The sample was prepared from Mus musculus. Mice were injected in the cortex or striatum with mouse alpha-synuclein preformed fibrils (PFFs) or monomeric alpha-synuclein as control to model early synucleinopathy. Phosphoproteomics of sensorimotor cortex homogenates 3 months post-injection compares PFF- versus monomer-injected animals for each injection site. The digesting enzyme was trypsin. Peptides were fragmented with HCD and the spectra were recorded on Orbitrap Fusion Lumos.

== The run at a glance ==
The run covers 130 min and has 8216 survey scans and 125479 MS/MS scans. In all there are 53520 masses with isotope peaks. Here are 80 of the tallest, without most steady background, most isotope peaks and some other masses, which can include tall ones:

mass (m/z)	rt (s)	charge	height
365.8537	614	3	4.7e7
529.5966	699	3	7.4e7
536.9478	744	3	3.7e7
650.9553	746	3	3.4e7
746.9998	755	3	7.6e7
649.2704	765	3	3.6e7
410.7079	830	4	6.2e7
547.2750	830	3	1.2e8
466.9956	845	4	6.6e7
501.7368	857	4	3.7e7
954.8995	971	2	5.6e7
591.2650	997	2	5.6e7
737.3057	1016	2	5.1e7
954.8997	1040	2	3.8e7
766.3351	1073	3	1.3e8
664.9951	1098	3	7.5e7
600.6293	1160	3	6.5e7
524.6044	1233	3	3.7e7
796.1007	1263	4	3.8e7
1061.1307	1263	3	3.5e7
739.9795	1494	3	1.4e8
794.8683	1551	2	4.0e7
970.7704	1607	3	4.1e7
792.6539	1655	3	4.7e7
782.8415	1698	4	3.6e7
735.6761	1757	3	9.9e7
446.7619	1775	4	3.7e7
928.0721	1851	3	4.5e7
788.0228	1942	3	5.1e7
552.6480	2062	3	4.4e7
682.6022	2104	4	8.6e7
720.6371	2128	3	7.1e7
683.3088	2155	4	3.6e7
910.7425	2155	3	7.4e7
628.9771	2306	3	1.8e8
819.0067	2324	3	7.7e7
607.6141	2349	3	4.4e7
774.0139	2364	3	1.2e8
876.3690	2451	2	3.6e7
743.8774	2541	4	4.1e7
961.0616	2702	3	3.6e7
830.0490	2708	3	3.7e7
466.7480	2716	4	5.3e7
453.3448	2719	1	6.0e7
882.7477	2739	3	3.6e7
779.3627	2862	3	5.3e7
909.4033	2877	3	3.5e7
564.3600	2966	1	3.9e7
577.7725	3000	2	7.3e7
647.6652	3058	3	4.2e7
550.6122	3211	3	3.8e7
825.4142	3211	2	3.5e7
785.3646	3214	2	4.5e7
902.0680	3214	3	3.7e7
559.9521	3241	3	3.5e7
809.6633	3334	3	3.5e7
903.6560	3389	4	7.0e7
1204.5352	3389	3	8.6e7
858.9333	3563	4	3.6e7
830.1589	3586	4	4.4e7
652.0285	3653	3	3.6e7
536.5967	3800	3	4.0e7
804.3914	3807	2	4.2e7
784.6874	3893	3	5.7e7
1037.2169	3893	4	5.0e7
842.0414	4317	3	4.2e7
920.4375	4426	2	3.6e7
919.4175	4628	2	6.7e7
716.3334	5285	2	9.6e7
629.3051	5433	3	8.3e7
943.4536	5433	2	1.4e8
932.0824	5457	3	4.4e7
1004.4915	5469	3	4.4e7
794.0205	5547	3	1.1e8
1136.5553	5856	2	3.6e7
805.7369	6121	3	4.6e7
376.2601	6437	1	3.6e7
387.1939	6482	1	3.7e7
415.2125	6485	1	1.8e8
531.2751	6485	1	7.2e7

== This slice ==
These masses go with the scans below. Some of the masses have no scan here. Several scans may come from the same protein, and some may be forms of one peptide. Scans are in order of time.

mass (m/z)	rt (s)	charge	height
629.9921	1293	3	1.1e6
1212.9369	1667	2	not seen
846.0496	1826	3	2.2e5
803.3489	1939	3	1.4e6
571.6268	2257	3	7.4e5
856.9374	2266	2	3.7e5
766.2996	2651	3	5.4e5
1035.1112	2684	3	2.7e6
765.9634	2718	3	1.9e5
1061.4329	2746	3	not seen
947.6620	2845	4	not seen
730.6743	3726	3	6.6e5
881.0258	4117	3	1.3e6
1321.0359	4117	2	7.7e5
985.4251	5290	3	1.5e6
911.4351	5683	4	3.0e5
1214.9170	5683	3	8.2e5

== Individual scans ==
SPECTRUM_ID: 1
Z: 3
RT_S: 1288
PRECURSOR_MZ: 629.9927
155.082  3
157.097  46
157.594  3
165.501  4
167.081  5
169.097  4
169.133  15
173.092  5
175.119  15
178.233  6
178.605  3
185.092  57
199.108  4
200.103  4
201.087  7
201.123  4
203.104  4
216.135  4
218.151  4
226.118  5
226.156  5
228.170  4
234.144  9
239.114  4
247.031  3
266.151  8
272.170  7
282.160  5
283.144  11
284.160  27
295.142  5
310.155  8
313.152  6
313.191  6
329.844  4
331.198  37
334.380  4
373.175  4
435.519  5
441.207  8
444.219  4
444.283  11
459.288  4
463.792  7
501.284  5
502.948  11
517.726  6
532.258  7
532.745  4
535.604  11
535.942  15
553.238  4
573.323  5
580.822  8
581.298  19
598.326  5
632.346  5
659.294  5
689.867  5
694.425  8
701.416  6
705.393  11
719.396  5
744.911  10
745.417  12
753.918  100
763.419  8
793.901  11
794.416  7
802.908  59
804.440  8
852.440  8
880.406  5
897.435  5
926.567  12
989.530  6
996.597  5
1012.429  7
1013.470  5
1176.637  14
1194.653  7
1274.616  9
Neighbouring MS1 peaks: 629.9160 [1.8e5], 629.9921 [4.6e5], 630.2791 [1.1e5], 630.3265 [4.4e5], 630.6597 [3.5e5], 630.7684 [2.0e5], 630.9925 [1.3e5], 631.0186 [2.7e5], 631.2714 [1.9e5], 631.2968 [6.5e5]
Candidate sequences: {"SPVPSQQAS(ph)PKKELPSK": "95%"}
Peak labels:
157.097: a2
167.081: b2-H2O
185.092: b2
200.103: int(QA)
216.135: y2-H2O
226.156: int(PK)
234.144: y2
266.151: b3-H2O
284.160: b3
295.142: int(PSQ-H2O)
313.152: int(PSQ)
313.191: y3-H2O
331.198: y3
441.207: int(PSQQ)
444.283: y4
463.792: y8^2+
535.604: y14^3+
535.942: y14^3+ isotope
573.323: y5
701.416: y6
705.393: y13-H3PO4^2+
753.918: y14-H3PO4^2+
793.901: y14-H2O^2+
802.908: y14^2+
852.440: y15^2+
926.567: y8

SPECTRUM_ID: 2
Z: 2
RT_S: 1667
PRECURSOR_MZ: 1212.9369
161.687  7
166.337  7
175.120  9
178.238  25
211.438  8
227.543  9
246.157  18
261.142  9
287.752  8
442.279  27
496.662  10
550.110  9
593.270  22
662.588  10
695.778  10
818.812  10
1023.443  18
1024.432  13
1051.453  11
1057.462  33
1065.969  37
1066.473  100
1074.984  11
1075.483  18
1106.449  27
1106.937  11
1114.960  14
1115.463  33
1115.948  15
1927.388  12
Candidate sequences: {"RASYDSVEDS(ph)S(ph)ESENS(ph)PVAR": "30%", "RASYDSVEDS(ph)SES(ph)ENS(ph)PVAR": "30%", "RASYDSVEDSS(ph)ES(ph)ENS(ph)PVAR": "20%", "RASYDSVEDS(ph)S(ph)ES(ph)ENSPVAR": "5%"}
Too few site-determining ions to place the modification firmly.
Peak labels (first sequence):
175.120: y1
246.157: y2
442.279: y4
593.270: b5
1023.443: b9

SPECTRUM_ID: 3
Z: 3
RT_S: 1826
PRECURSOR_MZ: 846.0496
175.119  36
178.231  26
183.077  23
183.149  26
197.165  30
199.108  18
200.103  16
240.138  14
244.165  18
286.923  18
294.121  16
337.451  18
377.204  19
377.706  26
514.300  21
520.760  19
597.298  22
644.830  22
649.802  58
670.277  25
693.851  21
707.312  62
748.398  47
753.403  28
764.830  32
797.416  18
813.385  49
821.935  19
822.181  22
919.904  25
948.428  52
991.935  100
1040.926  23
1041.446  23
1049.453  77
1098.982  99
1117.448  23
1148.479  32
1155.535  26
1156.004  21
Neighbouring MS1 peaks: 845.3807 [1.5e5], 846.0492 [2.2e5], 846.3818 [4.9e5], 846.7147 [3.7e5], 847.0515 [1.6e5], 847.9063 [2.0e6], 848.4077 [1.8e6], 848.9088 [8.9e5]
Candidate sequences: {"KIVDSGVQT(ph)DDEETADRTYASR": "90%", "KIVDS(ph)GVQTDDEETADRTYASR": "5%"}
Too few site-determining ions to place the modification firmly.
Peak labels (first sequence):
175.119: y1
377.204: y6^2+
520.760: y9^2+
597.298: y5
649.802: y11^2+
707.312: y12^2+
753.403: y6
764.830: y13^2+
813.385: prec-H3PO4^3+
919.904: y16-H3PO4^2+
948.428: y17-H3PO4^2+
991.935: y18-H3PO4^2+
1040.926: y18^2+
1049.453: y19-H3PO4^2+
1098.982: y20-H3PO4^2+
1155.535: y21-H3PO4^2+

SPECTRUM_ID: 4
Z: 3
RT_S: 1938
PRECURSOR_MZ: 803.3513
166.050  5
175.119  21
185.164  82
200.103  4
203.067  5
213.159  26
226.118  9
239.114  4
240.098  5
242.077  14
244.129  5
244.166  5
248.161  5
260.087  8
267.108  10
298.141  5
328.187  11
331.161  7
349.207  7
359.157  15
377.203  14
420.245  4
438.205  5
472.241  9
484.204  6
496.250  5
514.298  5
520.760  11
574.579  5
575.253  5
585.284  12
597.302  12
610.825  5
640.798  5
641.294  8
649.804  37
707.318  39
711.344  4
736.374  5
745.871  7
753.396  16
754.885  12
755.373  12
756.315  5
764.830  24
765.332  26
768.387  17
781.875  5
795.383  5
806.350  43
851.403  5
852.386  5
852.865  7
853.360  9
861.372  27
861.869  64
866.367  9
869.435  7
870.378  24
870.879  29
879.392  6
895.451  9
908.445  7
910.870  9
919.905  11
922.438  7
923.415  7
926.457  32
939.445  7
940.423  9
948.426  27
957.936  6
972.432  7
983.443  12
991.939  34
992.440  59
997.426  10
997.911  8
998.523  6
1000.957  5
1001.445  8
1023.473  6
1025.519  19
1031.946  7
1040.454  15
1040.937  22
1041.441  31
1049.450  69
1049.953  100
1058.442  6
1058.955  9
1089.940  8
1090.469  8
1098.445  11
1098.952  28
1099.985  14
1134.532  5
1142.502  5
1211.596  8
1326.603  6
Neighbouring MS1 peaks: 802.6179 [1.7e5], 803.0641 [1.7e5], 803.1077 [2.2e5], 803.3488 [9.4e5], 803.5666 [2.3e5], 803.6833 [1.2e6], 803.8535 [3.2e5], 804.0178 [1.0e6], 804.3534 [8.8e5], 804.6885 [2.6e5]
Compared with scan 3, this peptide measures about 128.09 Da lighter. Recurring here: that scan's y5, y6, y6^2+, y9^2+, y11^2+, y12^2+, y13^2+ and y18^2+.
Candidate sequences: {"IVDSGVQT(ph)DDEETADRTYASR": "99%"}
Peak labels:
175.119: y1
185.164: a2
203.067: int(DS)
213.159: b2
226.118: int(SGV-H2O)
242.077: int(DSG-H2O)
244.129: int(SGV)
260.087: int(DSG)
328.187: b3
359.157: int(VDSG)
377.203: y6^2+
472.241: b5
496.250: y4
520.760: y9^2+
585.284: y10^2+
597.302: y5
640.798: y11-H2O^2+
641.294: y11-NH3^2+
649.804: y11^2+
707.318: y12^2+
736.374: y6-NH3
753.396: y6
756.315: y13-NH3^2+
764.830: y13^2+
765.332: y13^2+ isotope
806.350: y14-H3PO4^2+
851.403: y7-NH3
870.378: y15-H3PO4^2+
870.879: y15-H3PO4^2+ isotope
910.870: y15-NH3^2+
919.905: y16-H3PO4^2+
922.438: y8-NH3
948.426: y17-H3PO4^2+
991.939: y18-H3PO4^2+
992.440: y18-H3PO4^2+ isotope
997.426: y17^2+
1023.473: y9-NH3
1040.937: y18^2+
1041.441: y18^2+ isotope
1049.450: y19-H3PO4^2+
1049.953: y19-H3PO4^2+ isotope
1089.940: y19-NH3^2+
1098.445: y19^2+

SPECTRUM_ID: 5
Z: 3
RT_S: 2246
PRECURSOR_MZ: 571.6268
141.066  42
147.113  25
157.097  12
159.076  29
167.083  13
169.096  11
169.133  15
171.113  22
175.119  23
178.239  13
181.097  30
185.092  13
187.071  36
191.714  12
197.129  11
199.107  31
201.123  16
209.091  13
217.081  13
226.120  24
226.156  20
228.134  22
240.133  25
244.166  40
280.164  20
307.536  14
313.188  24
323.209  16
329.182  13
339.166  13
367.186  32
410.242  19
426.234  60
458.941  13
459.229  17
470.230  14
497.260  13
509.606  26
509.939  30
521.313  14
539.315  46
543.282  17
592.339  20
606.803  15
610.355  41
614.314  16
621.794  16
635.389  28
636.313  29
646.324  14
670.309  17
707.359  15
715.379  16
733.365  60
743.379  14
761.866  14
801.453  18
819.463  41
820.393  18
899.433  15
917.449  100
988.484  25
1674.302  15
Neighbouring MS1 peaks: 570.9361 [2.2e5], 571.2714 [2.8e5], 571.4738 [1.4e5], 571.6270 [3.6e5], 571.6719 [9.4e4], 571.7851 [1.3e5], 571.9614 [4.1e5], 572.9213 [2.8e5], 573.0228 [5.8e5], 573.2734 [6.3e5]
Candidate sequences: {"ADPTVQLAPSPPKS(ph)PK": "99%"}
Peak labels:
147.113: y1
157.097: y3-H3PO4^2+
159.076: a2
167.083: int(PS-H2O)
169.096: int(AP)
171.113: int(PT-CO)
181.097: int(PT-H2O)
185.092: int(PS)
187.071: b2
199.107: int(PT)
201.123: int(TV)
226.156: y2-H2O
228.134: int(VQ)
244.166: y2
313.188: y3-H3PO4
323.209: int(PPK)
329.182: int(TVQ)
367.186: y6^2+
410.242: y8-H3PO4^2+
426.234: int(PTVQ)
459.229: y8^2+
509.606: y14^3+
509.939: y14^3+ isotope
539.315: int(PTVQL)
606.803: y11-NH3^2+
610.355: int(PTVQLA)
635.389: y6-H3PO4
636.313: y5
715.379: y13^2+
733.365: y6
820.393: y7
899.433: y8-H2O
917.449: y8
988.484: y9

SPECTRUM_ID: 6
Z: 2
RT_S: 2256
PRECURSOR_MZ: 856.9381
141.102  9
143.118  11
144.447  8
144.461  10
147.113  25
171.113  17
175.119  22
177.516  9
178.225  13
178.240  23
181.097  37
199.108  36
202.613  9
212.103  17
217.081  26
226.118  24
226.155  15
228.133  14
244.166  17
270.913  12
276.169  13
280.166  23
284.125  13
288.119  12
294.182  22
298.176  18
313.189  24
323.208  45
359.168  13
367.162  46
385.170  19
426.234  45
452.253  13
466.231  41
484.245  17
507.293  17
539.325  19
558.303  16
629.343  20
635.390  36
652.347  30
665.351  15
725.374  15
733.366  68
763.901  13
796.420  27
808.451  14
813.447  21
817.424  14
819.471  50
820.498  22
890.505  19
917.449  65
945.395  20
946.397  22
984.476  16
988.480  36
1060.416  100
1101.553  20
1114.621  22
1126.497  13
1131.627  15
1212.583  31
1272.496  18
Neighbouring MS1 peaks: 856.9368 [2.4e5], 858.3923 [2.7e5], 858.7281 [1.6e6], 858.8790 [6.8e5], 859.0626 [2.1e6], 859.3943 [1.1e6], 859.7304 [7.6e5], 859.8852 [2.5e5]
The same neutral mass as scan 5, at another charge and at about the same time. The peaks in common include scan 5's y1, y2, y6, y8 and y9.
Candidate sequences: {"ADPTVQLAPSPPKS(ph)PK": "99%"}
Peak labels:
147.113: y1
226.155: y2-H2O
244.166: y2
280.166: int(PTV-H2O)
284.125: b3
298.176: int(PTV)
313.189: y3-H3PO4
323.208: int(PPK)
367.162: b4-H2O
385.170: b4
426.234: int(PTVQ)
466.231: b5-H2O
484.245: b5
507.293: int(PSPPK)
635.390: y6-H3PO4
725.374: b7
733.366: y6
763.901: y14^2+
796.420: b8
819.471: y8-H3PO4
890.505: y9-H3PO4
917.449: y8
988.480: y9
1101.553: y10
1212.583: y11-NH3

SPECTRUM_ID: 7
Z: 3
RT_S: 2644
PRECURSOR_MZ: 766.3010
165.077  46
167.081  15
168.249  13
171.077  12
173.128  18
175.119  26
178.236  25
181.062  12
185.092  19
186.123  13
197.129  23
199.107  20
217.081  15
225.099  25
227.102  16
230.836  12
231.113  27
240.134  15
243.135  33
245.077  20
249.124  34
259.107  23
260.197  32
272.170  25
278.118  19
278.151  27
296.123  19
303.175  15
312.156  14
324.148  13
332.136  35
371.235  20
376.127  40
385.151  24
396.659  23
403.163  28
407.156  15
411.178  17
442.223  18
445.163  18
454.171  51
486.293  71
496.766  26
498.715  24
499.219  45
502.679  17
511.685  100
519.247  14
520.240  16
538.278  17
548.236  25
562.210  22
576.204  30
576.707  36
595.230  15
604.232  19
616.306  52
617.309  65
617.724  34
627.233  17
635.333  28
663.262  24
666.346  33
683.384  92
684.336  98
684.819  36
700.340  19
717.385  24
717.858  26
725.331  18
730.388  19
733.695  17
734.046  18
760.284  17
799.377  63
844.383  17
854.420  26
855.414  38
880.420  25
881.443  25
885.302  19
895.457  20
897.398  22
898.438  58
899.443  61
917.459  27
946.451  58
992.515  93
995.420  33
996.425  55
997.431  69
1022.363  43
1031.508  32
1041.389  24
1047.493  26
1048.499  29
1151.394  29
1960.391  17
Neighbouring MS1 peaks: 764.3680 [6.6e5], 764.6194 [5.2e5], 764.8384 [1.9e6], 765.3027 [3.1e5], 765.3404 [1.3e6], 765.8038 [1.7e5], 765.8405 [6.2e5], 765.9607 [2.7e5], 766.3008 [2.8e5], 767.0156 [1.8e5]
Candidate sequences: {"HSWHDEDDETFDES(ph)PELK selected as M+1": "95%"}
Peak labels:
225.099: b2
260.197: y2
332.136: b5^2+
371.235: y3-H2O
396.659: b6^2+
411.178: b3
445.163: b7-H2O^2+
454.171: b7^2+
486.293: y4
502.679: b8-H2O^2+
511.685: b8^2+
520.240: a4
548.236: b4
576.204: b9^2+
576.707: b9^2+ isotope
617.724: b10-H2O^2+
663.262: b5
760.284: prec-NH3^3+
799.377: y7-H3PO4
946.451: y8-H3PO4
1022.363: b8
1047.493: y9-H3PO4
1048.499: y9-H3PO4 isotope
1151.394: b9

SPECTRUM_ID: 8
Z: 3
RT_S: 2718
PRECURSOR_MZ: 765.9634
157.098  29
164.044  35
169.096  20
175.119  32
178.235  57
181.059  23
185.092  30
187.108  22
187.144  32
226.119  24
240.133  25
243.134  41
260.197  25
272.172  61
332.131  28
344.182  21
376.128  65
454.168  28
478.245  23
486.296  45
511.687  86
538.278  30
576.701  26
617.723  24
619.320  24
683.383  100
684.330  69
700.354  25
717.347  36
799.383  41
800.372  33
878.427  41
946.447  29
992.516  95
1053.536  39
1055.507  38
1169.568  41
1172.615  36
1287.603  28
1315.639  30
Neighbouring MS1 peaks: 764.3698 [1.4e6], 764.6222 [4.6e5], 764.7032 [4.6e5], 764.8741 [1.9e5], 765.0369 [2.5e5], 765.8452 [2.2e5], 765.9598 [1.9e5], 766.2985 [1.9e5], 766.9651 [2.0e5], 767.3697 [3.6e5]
Candidate sequences: {"HSWHDEDDETFDES(ph)PELK": "90%"}
Peak labels:
260.197: y2
332.131: b5^2+
454.168: b7^2+
486.296: y4
511.687: b8^2+
617.723: b10-H2O^2+
799.383: y7-H3PO4
946.447: y8-H3PO4

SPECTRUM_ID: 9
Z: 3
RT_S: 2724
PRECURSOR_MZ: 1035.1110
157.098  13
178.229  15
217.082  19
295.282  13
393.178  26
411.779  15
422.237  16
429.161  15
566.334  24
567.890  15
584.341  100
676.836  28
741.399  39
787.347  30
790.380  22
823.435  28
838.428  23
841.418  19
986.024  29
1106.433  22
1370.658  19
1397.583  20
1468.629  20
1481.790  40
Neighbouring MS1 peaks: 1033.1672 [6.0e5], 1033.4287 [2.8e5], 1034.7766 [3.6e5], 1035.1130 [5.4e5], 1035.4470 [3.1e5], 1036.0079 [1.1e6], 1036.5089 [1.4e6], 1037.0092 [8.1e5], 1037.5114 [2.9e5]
Candidate sequences: {"GGSLGC(cam)QTETDPDTQSPPYMGATS(ph)PPKDK selected as M+1": "50%"}
Peak labels:
429.161: int(TDPD)
566.334: y5-H2O
584.341: y5
1106.433: b11
1370.658: y13-H3PO4
1468.629: y13

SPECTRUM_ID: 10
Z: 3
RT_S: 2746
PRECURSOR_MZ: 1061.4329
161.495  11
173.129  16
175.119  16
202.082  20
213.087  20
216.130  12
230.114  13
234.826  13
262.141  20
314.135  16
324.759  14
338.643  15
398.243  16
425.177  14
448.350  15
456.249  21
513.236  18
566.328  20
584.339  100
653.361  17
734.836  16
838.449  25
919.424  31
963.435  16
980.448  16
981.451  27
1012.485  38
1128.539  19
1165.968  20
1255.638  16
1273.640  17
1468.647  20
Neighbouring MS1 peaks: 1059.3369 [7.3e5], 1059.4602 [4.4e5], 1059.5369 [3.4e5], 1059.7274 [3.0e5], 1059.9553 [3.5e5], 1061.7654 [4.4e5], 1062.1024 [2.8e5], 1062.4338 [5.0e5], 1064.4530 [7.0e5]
Candidate sequences: {"GGSLGC(cam)QTETDPDTQS(ph)PPYMGATS(ph)PPKDK": "50%", "GGSLGC(cam)QTET(ph)DPDTQSPPYMGATS(ph)PPKDK": "10%", "GGSLGC(cam)QT(ph)ETDPDTQSPPYMGATS(ph)PPKDK": "10%", "GGSLGC(cam)QTETDPDT(ph)QSPPYMGATS(ph)PPKDK": "10%"}
Too few site-determining ions to place the modification firmly.
Peak labels (first sequence):
202.082: b3
230.114: int(GAT)
262.141: y2
314.135: int(TDP)
566.328: y5-H2O
584.339: y5
653.361: y6-H3PO4
734.836: y13^2+
963.435: y9-NH3
980.448: y9
1273.640: y12-H3PO4
1468.647: y13

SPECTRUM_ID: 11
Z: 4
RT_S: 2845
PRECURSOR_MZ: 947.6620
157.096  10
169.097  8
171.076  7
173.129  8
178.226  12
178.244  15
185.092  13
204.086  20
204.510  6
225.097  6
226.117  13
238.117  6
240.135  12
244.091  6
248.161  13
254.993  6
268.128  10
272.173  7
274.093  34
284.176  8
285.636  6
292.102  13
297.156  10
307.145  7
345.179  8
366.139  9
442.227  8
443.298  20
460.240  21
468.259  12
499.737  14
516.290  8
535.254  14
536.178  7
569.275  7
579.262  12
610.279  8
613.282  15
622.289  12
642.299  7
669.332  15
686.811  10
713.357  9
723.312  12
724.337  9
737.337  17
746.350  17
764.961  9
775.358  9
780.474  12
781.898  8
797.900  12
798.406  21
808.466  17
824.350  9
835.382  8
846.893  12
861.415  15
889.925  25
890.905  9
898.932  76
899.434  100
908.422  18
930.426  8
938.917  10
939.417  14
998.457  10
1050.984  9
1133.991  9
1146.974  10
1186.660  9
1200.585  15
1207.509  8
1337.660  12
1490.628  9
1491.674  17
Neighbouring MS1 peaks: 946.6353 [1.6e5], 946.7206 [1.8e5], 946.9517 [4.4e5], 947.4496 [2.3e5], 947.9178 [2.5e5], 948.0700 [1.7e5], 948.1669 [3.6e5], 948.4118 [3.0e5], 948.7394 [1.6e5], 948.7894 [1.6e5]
Candidate sequences: {"SRGEGSSSLHASSFTPGTS(ph)PTSVSSLDEDSDSSPSHK": "70%", "SRGEGSSSLHASSFTPGT(ph)SPTSVSSLDEDSDSSPSHK": "5%"}
Too few site-determining ions to place the modification firmly.
Peak labels (first sequence):
226.117: y4-NH3^2+
284.176: y2
468.259: y4
499.737: b10^2+
535.254: b11^2+
613.282: b13-H2O^2+
622.289: b13^2+
686.811: b14-H2O^2+
737.337: b15-H2O^2+
746.350: b15^2+
861.415: b9
908.422: b19-H3PO4^2+
998.457: b10
1050.984: b22-H3PO4^2+
1490.628: y14
1491.674: b15

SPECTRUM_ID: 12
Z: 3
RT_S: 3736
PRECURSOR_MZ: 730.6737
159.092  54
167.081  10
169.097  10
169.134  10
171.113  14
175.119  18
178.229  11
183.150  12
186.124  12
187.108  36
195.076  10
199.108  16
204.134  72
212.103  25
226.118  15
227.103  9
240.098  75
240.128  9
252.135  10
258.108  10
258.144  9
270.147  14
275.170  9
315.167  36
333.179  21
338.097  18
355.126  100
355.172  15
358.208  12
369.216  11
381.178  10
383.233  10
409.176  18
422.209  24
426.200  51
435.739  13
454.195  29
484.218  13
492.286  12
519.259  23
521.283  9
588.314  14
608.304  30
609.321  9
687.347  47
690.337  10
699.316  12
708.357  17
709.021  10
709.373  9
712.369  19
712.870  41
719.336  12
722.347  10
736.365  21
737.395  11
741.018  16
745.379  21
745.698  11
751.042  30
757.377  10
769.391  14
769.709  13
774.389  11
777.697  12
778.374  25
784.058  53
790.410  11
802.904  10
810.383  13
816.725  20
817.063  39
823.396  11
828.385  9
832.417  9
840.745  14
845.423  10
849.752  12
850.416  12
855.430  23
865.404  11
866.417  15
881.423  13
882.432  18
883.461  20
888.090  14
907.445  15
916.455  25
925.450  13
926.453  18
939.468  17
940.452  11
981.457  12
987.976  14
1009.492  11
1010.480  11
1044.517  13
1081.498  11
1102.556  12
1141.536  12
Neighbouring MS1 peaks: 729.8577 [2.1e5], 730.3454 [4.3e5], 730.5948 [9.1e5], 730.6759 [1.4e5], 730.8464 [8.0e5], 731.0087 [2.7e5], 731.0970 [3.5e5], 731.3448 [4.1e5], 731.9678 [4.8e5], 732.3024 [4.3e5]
Candidate sequences: {"LPTAVSLY(ph)SPTDEQSVM(ox)QK": "75%", "LPTAVS(ph)LYSPTDEQSVM(ox)QK": "5%", "LPTAVSLYS(ph)PTDEQSVM(ox)QK": "5%"}
Too few site-determining ions to place the modification firmly.
Peak labels (first sequence):
183.150: a2
258.144: y2-NH3
275.170: y2
358.208: y3-CH4SO
383.233: b4
422.209: y3
521.283: y4
608.304: y5
719.336: y6-NH3
736.365: y6
865.404: y7
907.445: b8-H2O
925.450: b8
1081.498: y9

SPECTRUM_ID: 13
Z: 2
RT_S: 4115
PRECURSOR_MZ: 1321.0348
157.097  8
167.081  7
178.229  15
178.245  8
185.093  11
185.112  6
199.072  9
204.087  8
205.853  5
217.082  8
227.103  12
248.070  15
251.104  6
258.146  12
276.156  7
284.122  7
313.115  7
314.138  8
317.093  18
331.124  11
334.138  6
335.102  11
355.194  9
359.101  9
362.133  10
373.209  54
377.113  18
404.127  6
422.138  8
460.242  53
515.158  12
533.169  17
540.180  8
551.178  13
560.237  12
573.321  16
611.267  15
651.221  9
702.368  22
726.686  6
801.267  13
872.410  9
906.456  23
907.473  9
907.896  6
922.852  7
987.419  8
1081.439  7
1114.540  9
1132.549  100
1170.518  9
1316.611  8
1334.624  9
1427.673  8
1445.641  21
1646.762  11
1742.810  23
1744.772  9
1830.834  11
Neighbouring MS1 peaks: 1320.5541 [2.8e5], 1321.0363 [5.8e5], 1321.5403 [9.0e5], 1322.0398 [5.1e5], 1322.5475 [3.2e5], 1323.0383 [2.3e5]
Candidate sequences: {"SSC(cam)SEYSPSIES(ph)DPEGFEISPEK": "95%"}
Peak labels:
157.097: int(SP-CO)
167.081: int(SP-H2O)
185.093: int(SP)
199.072: int(SE-H2O)
217.082: int(SE)
227.103: int(PE)
248.070: int(SC(cam))
251.104: int(YS)
258.146: y2-H2O
276.156: y2
284.122: int(PEG)
317.093: b3-H2O
334.138: int(EGF)
335.102: b3
355.194: y3-H2O
359.101: int(C(cam)SE-H2O)
373.209: y3
377.113: int(C(cam)SE)
404.127: b4-H2O
422.138: b4
460.242: y4
533.169: b5-H2O
540.180: int(C(cam)SEY)
551.178: b5
560.237: int(PEGFE)
573.321: y5
702.368: y6
801.267: b7
906.456: y8
1114.540: y10-H2O
1132.549: y10
1316.611: y12-H3PO4
1445.641: y13-H3PO4
1742.810: y16-H3PO4

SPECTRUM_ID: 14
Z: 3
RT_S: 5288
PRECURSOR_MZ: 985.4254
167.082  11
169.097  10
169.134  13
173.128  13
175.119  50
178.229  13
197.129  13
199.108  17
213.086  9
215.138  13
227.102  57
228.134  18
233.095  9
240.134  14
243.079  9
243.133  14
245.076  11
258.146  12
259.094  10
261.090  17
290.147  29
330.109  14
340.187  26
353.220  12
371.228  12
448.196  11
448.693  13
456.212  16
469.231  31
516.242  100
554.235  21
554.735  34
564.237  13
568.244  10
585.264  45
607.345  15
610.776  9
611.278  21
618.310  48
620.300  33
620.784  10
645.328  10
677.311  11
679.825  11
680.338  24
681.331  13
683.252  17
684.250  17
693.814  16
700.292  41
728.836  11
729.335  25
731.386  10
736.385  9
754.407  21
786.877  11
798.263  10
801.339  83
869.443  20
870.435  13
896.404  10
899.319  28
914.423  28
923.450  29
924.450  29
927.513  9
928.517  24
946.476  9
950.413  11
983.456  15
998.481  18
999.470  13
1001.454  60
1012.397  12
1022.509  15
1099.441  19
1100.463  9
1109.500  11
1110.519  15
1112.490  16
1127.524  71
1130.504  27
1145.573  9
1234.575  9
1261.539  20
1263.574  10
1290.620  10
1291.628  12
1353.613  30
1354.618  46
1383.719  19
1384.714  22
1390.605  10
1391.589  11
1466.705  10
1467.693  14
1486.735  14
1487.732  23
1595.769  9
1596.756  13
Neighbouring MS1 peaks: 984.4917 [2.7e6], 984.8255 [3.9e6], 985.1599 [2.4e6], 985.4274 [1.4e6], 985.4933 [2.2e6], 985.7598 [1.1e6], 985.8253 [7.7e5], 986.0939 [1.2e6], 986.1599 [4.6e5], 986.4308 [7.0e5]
Candidate sequences: {"KTTLYFDEEPELEMESLTDS(ph)PEDR": "99%"}
Peak labels:
175.119: y1
197.129: int(TL-H2O)
199.108: int(EP-CO)
215.138: int(TL)
227.102: int(EP)
233.095: int(EM-CO)
243.079: int(EM-H2O)
243.133: int(EL)
245.076: int(DE)
259.094: int(EE)
261.090: int(EM)
290.147: y2
340.187: int(PEL)
469.231: int(EPEL)
516.242: y4
585.264: y5-H3PO4
607.345: b5
677.311: b11^2+
683.252: y5
700.292: y6-H3PO4
754.407: b6
798.263: y6
801.339: y13^2+
869.443: b7
899.319: y7
914.423: y8-H3PO4
998.481: b8
1001.454: y9-H3PO4
1012.397: y8
1099.441: y9
1109.500: b9-H2O
1110.519: b9-NH3
1127.524: b9
1130.504: y10-H3PO4
1261.539: y11-H3PO4
1353.613: b11
1354.618: b11 isotope
1390.605: y12-H3PO4
1466.705: b12
1595.769: b13

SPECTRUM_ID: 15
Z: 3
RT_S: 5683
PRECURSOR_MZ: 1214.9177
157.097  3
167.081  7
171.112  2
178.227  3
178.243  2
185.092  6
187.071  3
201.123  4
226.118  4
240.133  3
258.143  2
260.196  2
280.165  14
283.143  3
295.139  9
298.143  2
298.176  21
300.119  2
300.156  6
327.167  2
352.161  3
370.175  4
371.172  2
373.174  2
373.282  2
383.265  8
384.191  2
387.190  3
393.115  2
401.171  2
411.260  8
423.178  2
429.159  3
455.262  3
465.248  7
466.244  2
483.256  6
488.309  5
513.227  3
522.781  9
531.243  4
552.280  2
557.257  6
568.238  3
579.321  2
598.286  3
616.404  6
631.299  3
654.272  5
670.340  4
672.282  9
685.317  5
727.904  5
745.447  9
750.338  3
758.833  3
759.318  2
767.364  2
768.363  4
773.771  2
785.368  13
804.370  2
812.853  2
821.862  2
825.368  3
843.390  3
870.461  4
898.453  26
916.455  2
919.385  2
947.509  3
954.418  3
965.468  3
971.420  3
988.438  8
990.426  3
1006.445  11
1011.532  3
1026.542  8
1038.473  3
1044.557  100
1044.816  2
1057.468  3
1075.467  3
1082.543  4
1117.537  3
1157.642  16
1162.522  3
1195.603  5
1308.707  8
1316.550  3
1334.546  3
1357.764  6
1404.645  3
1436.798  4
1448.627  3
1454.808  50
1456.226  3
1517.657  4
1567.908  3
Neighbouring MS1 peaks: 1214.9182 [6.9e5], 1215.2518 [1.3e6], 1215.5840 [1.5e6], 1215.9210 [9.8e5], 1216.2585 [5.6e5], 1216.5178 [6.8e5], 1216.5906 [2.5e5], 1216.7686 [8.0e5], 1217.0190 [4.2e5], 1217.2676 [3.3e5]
Candidate sequences: {"SPQGLSDTGYSSDGISGS(ph)LGEIPSLIPSDEKDLLK": "30%", "SPQGLSDTGYSSDGIS(ph)GSLGEIPSLIPSDEKDLLK": "25%", "SPQGLSDTGYSS(ph)DGISGSLGEIPSLIPSDEKDLLK": "20%", "SPQGLSDTGYS(ph)SDGISGSLGEIPSLIPSDEKDLLK": "15%"}
Too few site-determining ions to place the modification firmly.
Peak labels (first sequence):
157.097: a2
167.081: b2-H2O
171.112: int(GL)
185.092: b2
187.071: int(GE)
201.123: int(LS)
226.118: int(PQ)
240.133: int(EK-H2O)
258.143: int(EK)
260.196: y2
280.165: int(IPS-H2O)
283.143: int(PQG)
295.139: b3-H2O
298.176: int(IPS)
300.119: int(PSD)
300.156: int(LGE)
352.161: b4-H2O
370.175: b4
373.174: int(DEK)
373.282: y3
411.260: int(IPSL)
429.159: int(PSDE)
455.262: a5
465.248: b5-H2O
483.256: b5
488.309: y4
522.781: y9^2+
552.280: b6-H2O
557.257: int(PSDEK)
579.321: y10^2+
598.286: int(PQGLSD)
616.404: y5
672.282: int(PSDEKD)
685.317: b7
727.904: y13^2+
745.447: y6
768.363: b8-H2O
825.368: b9-H2O
843.390: b9
947.509: y8
988.438: b10-H2O
1006.445: b10
1026.542: y9-H2O
1044.557: y9
1075.467: b11-H2O
1157.642: y10
1162.522: b12-H2O
1334.546: b14-H2O
1357.764: y12
1436.798: y13-H2O
1448.627: b15-NH3
1454.808: y13
1567.908: y14

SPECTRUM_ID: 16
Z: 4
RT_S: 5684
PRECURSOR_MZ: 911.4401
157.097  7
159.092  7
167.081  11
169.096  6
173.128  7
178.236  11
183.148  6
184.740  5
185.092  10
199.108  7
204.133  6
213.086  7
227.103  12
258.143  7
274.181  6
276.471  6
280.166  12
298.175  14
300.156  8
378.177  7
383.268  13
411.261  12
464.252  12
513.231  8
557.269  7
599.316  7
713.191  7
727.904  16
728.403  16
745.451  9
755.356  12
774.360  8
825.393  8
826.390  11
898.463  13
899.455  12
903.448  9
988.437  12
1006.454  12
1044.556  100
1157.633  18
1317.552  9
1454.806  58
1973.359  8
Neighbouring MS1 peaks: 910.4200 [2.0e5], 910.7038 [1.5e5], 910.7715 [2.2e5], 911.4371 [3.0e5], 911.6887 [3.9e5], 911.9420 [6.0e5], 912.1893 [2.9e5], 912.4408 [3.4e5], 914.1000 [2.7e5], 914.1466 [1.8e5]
Candidate sequences: {"S(ph)PQGLSDTGYSSDGISGSLGEIPSLIPSDEKDLLK": "20%", "SPQGLSDTGYSSDGIS(ph)GSLGEIPSLIPSDEKDLLK": "10%", "SPQGLSDTGYSSDGISGS(ph)LGEIPSLIPSDEKDLLK": "5%", "SPQGLS(ph)DTGYSSDGISGSLGEIPSLIPSDEKDLLK": "5%"}
Too few site-determining ions to place the modification firmly.
Peak labels (first sequence):
167.081: b2-H3PO4
258.143: int(GLS)
280.166: int(IPS-H2O)
298.175: int(IPS)
300.156: int(LGE)
411.261: int(IPSL)
727.904: y13^2+
728.403: y13^2+ isotope
745.451: y6
988.437: b10-H3PO4
1044.556: y9
1157.633: y10
1454.806: y13

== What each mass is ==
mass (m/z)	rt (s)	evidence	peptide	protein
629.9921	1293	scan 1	SPVPSQQAS(ph)PKKELPSK	Pclo
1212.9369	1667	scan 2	RASYDSVEDS(ph)S(ph)ESENS(ph)PVAR (site uncertain)	Pclo
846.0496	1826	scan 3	KIVDSGVQT(ph)DDEETADRTYASR (site uncertain)	Pclo
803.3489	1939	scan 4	IVDSGVQT(ph)DDEETADRTYASR	Pclo
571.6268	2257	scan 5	ADPTVQLAPSPPKS(ph)PK	Pclo
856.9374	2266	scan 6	ADPTVQLAPSPPKS(ph)PK	Pclo
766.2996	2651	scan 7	HSWHDEDDETFDES(ph)PELK selected as M+1	Pclo
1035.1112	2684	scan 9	GGSLGC(cam)QTETDPDTQSPPYMGATS(ph)PPKDK selected as M+1 (only a guess)	Pclo, if the peptide is right
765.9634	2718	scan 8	HSWHDEDDETFDES(ph)PELK	Pclo
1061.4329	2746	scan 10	GGSLGC(cam)QTETDPDTQS(ph)PPYMGATS(ph)PPKDK (site uncertain)	Pclo
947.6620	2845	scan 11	SRGEGSSSLHASSFTPGTS(ph)PTSVSSLDEDSDSSPSHK (uncertain)	Pclo, if the peptide is right
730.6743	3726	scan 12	LPTAVSLY(ph)SPTDEQSVM(ox)QK (site uncertain)	Pclo
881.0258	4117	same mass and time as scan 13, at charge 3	SSC(cam)SEYSPSIES(ph)DPEGFEISPEK	Pclo
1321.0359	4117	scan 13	SSC(cam)SEYSPSIES(ph)DPEGFEISPEK	Pclo
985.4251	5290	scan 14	KTTLYFDEEPELEMESLTDS(ph)PEDR	Pclo
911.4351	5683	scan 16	S(ph)PQGLSDTGYSSDGISGSLGEIPSLIPSDEKDLLK (only a guess)	Pclo, if the peptide is right
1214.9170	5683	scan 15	SPQGLSDTGYSSDGISGS(ph)LGEIPSLIPSDEKDLLK (site uncertain)	Pclo

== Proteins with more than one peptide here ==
- Scans 1, 2, 3, 4, 5, 6, 7, 8, 10, 12, 13, 14 and 15: 11 peptides of Protein piccolo (Pclo, Q9QYX7). These scans cover residues 617-633, 1292-1326, 1442-1461, 1562-1579, 1623-1646, 1789-1811, 1821-1839, 3368-3389, 3491-3519 and 3536-3551 of its 5068 residues. Scans 9, 11 and 16 may belong here too.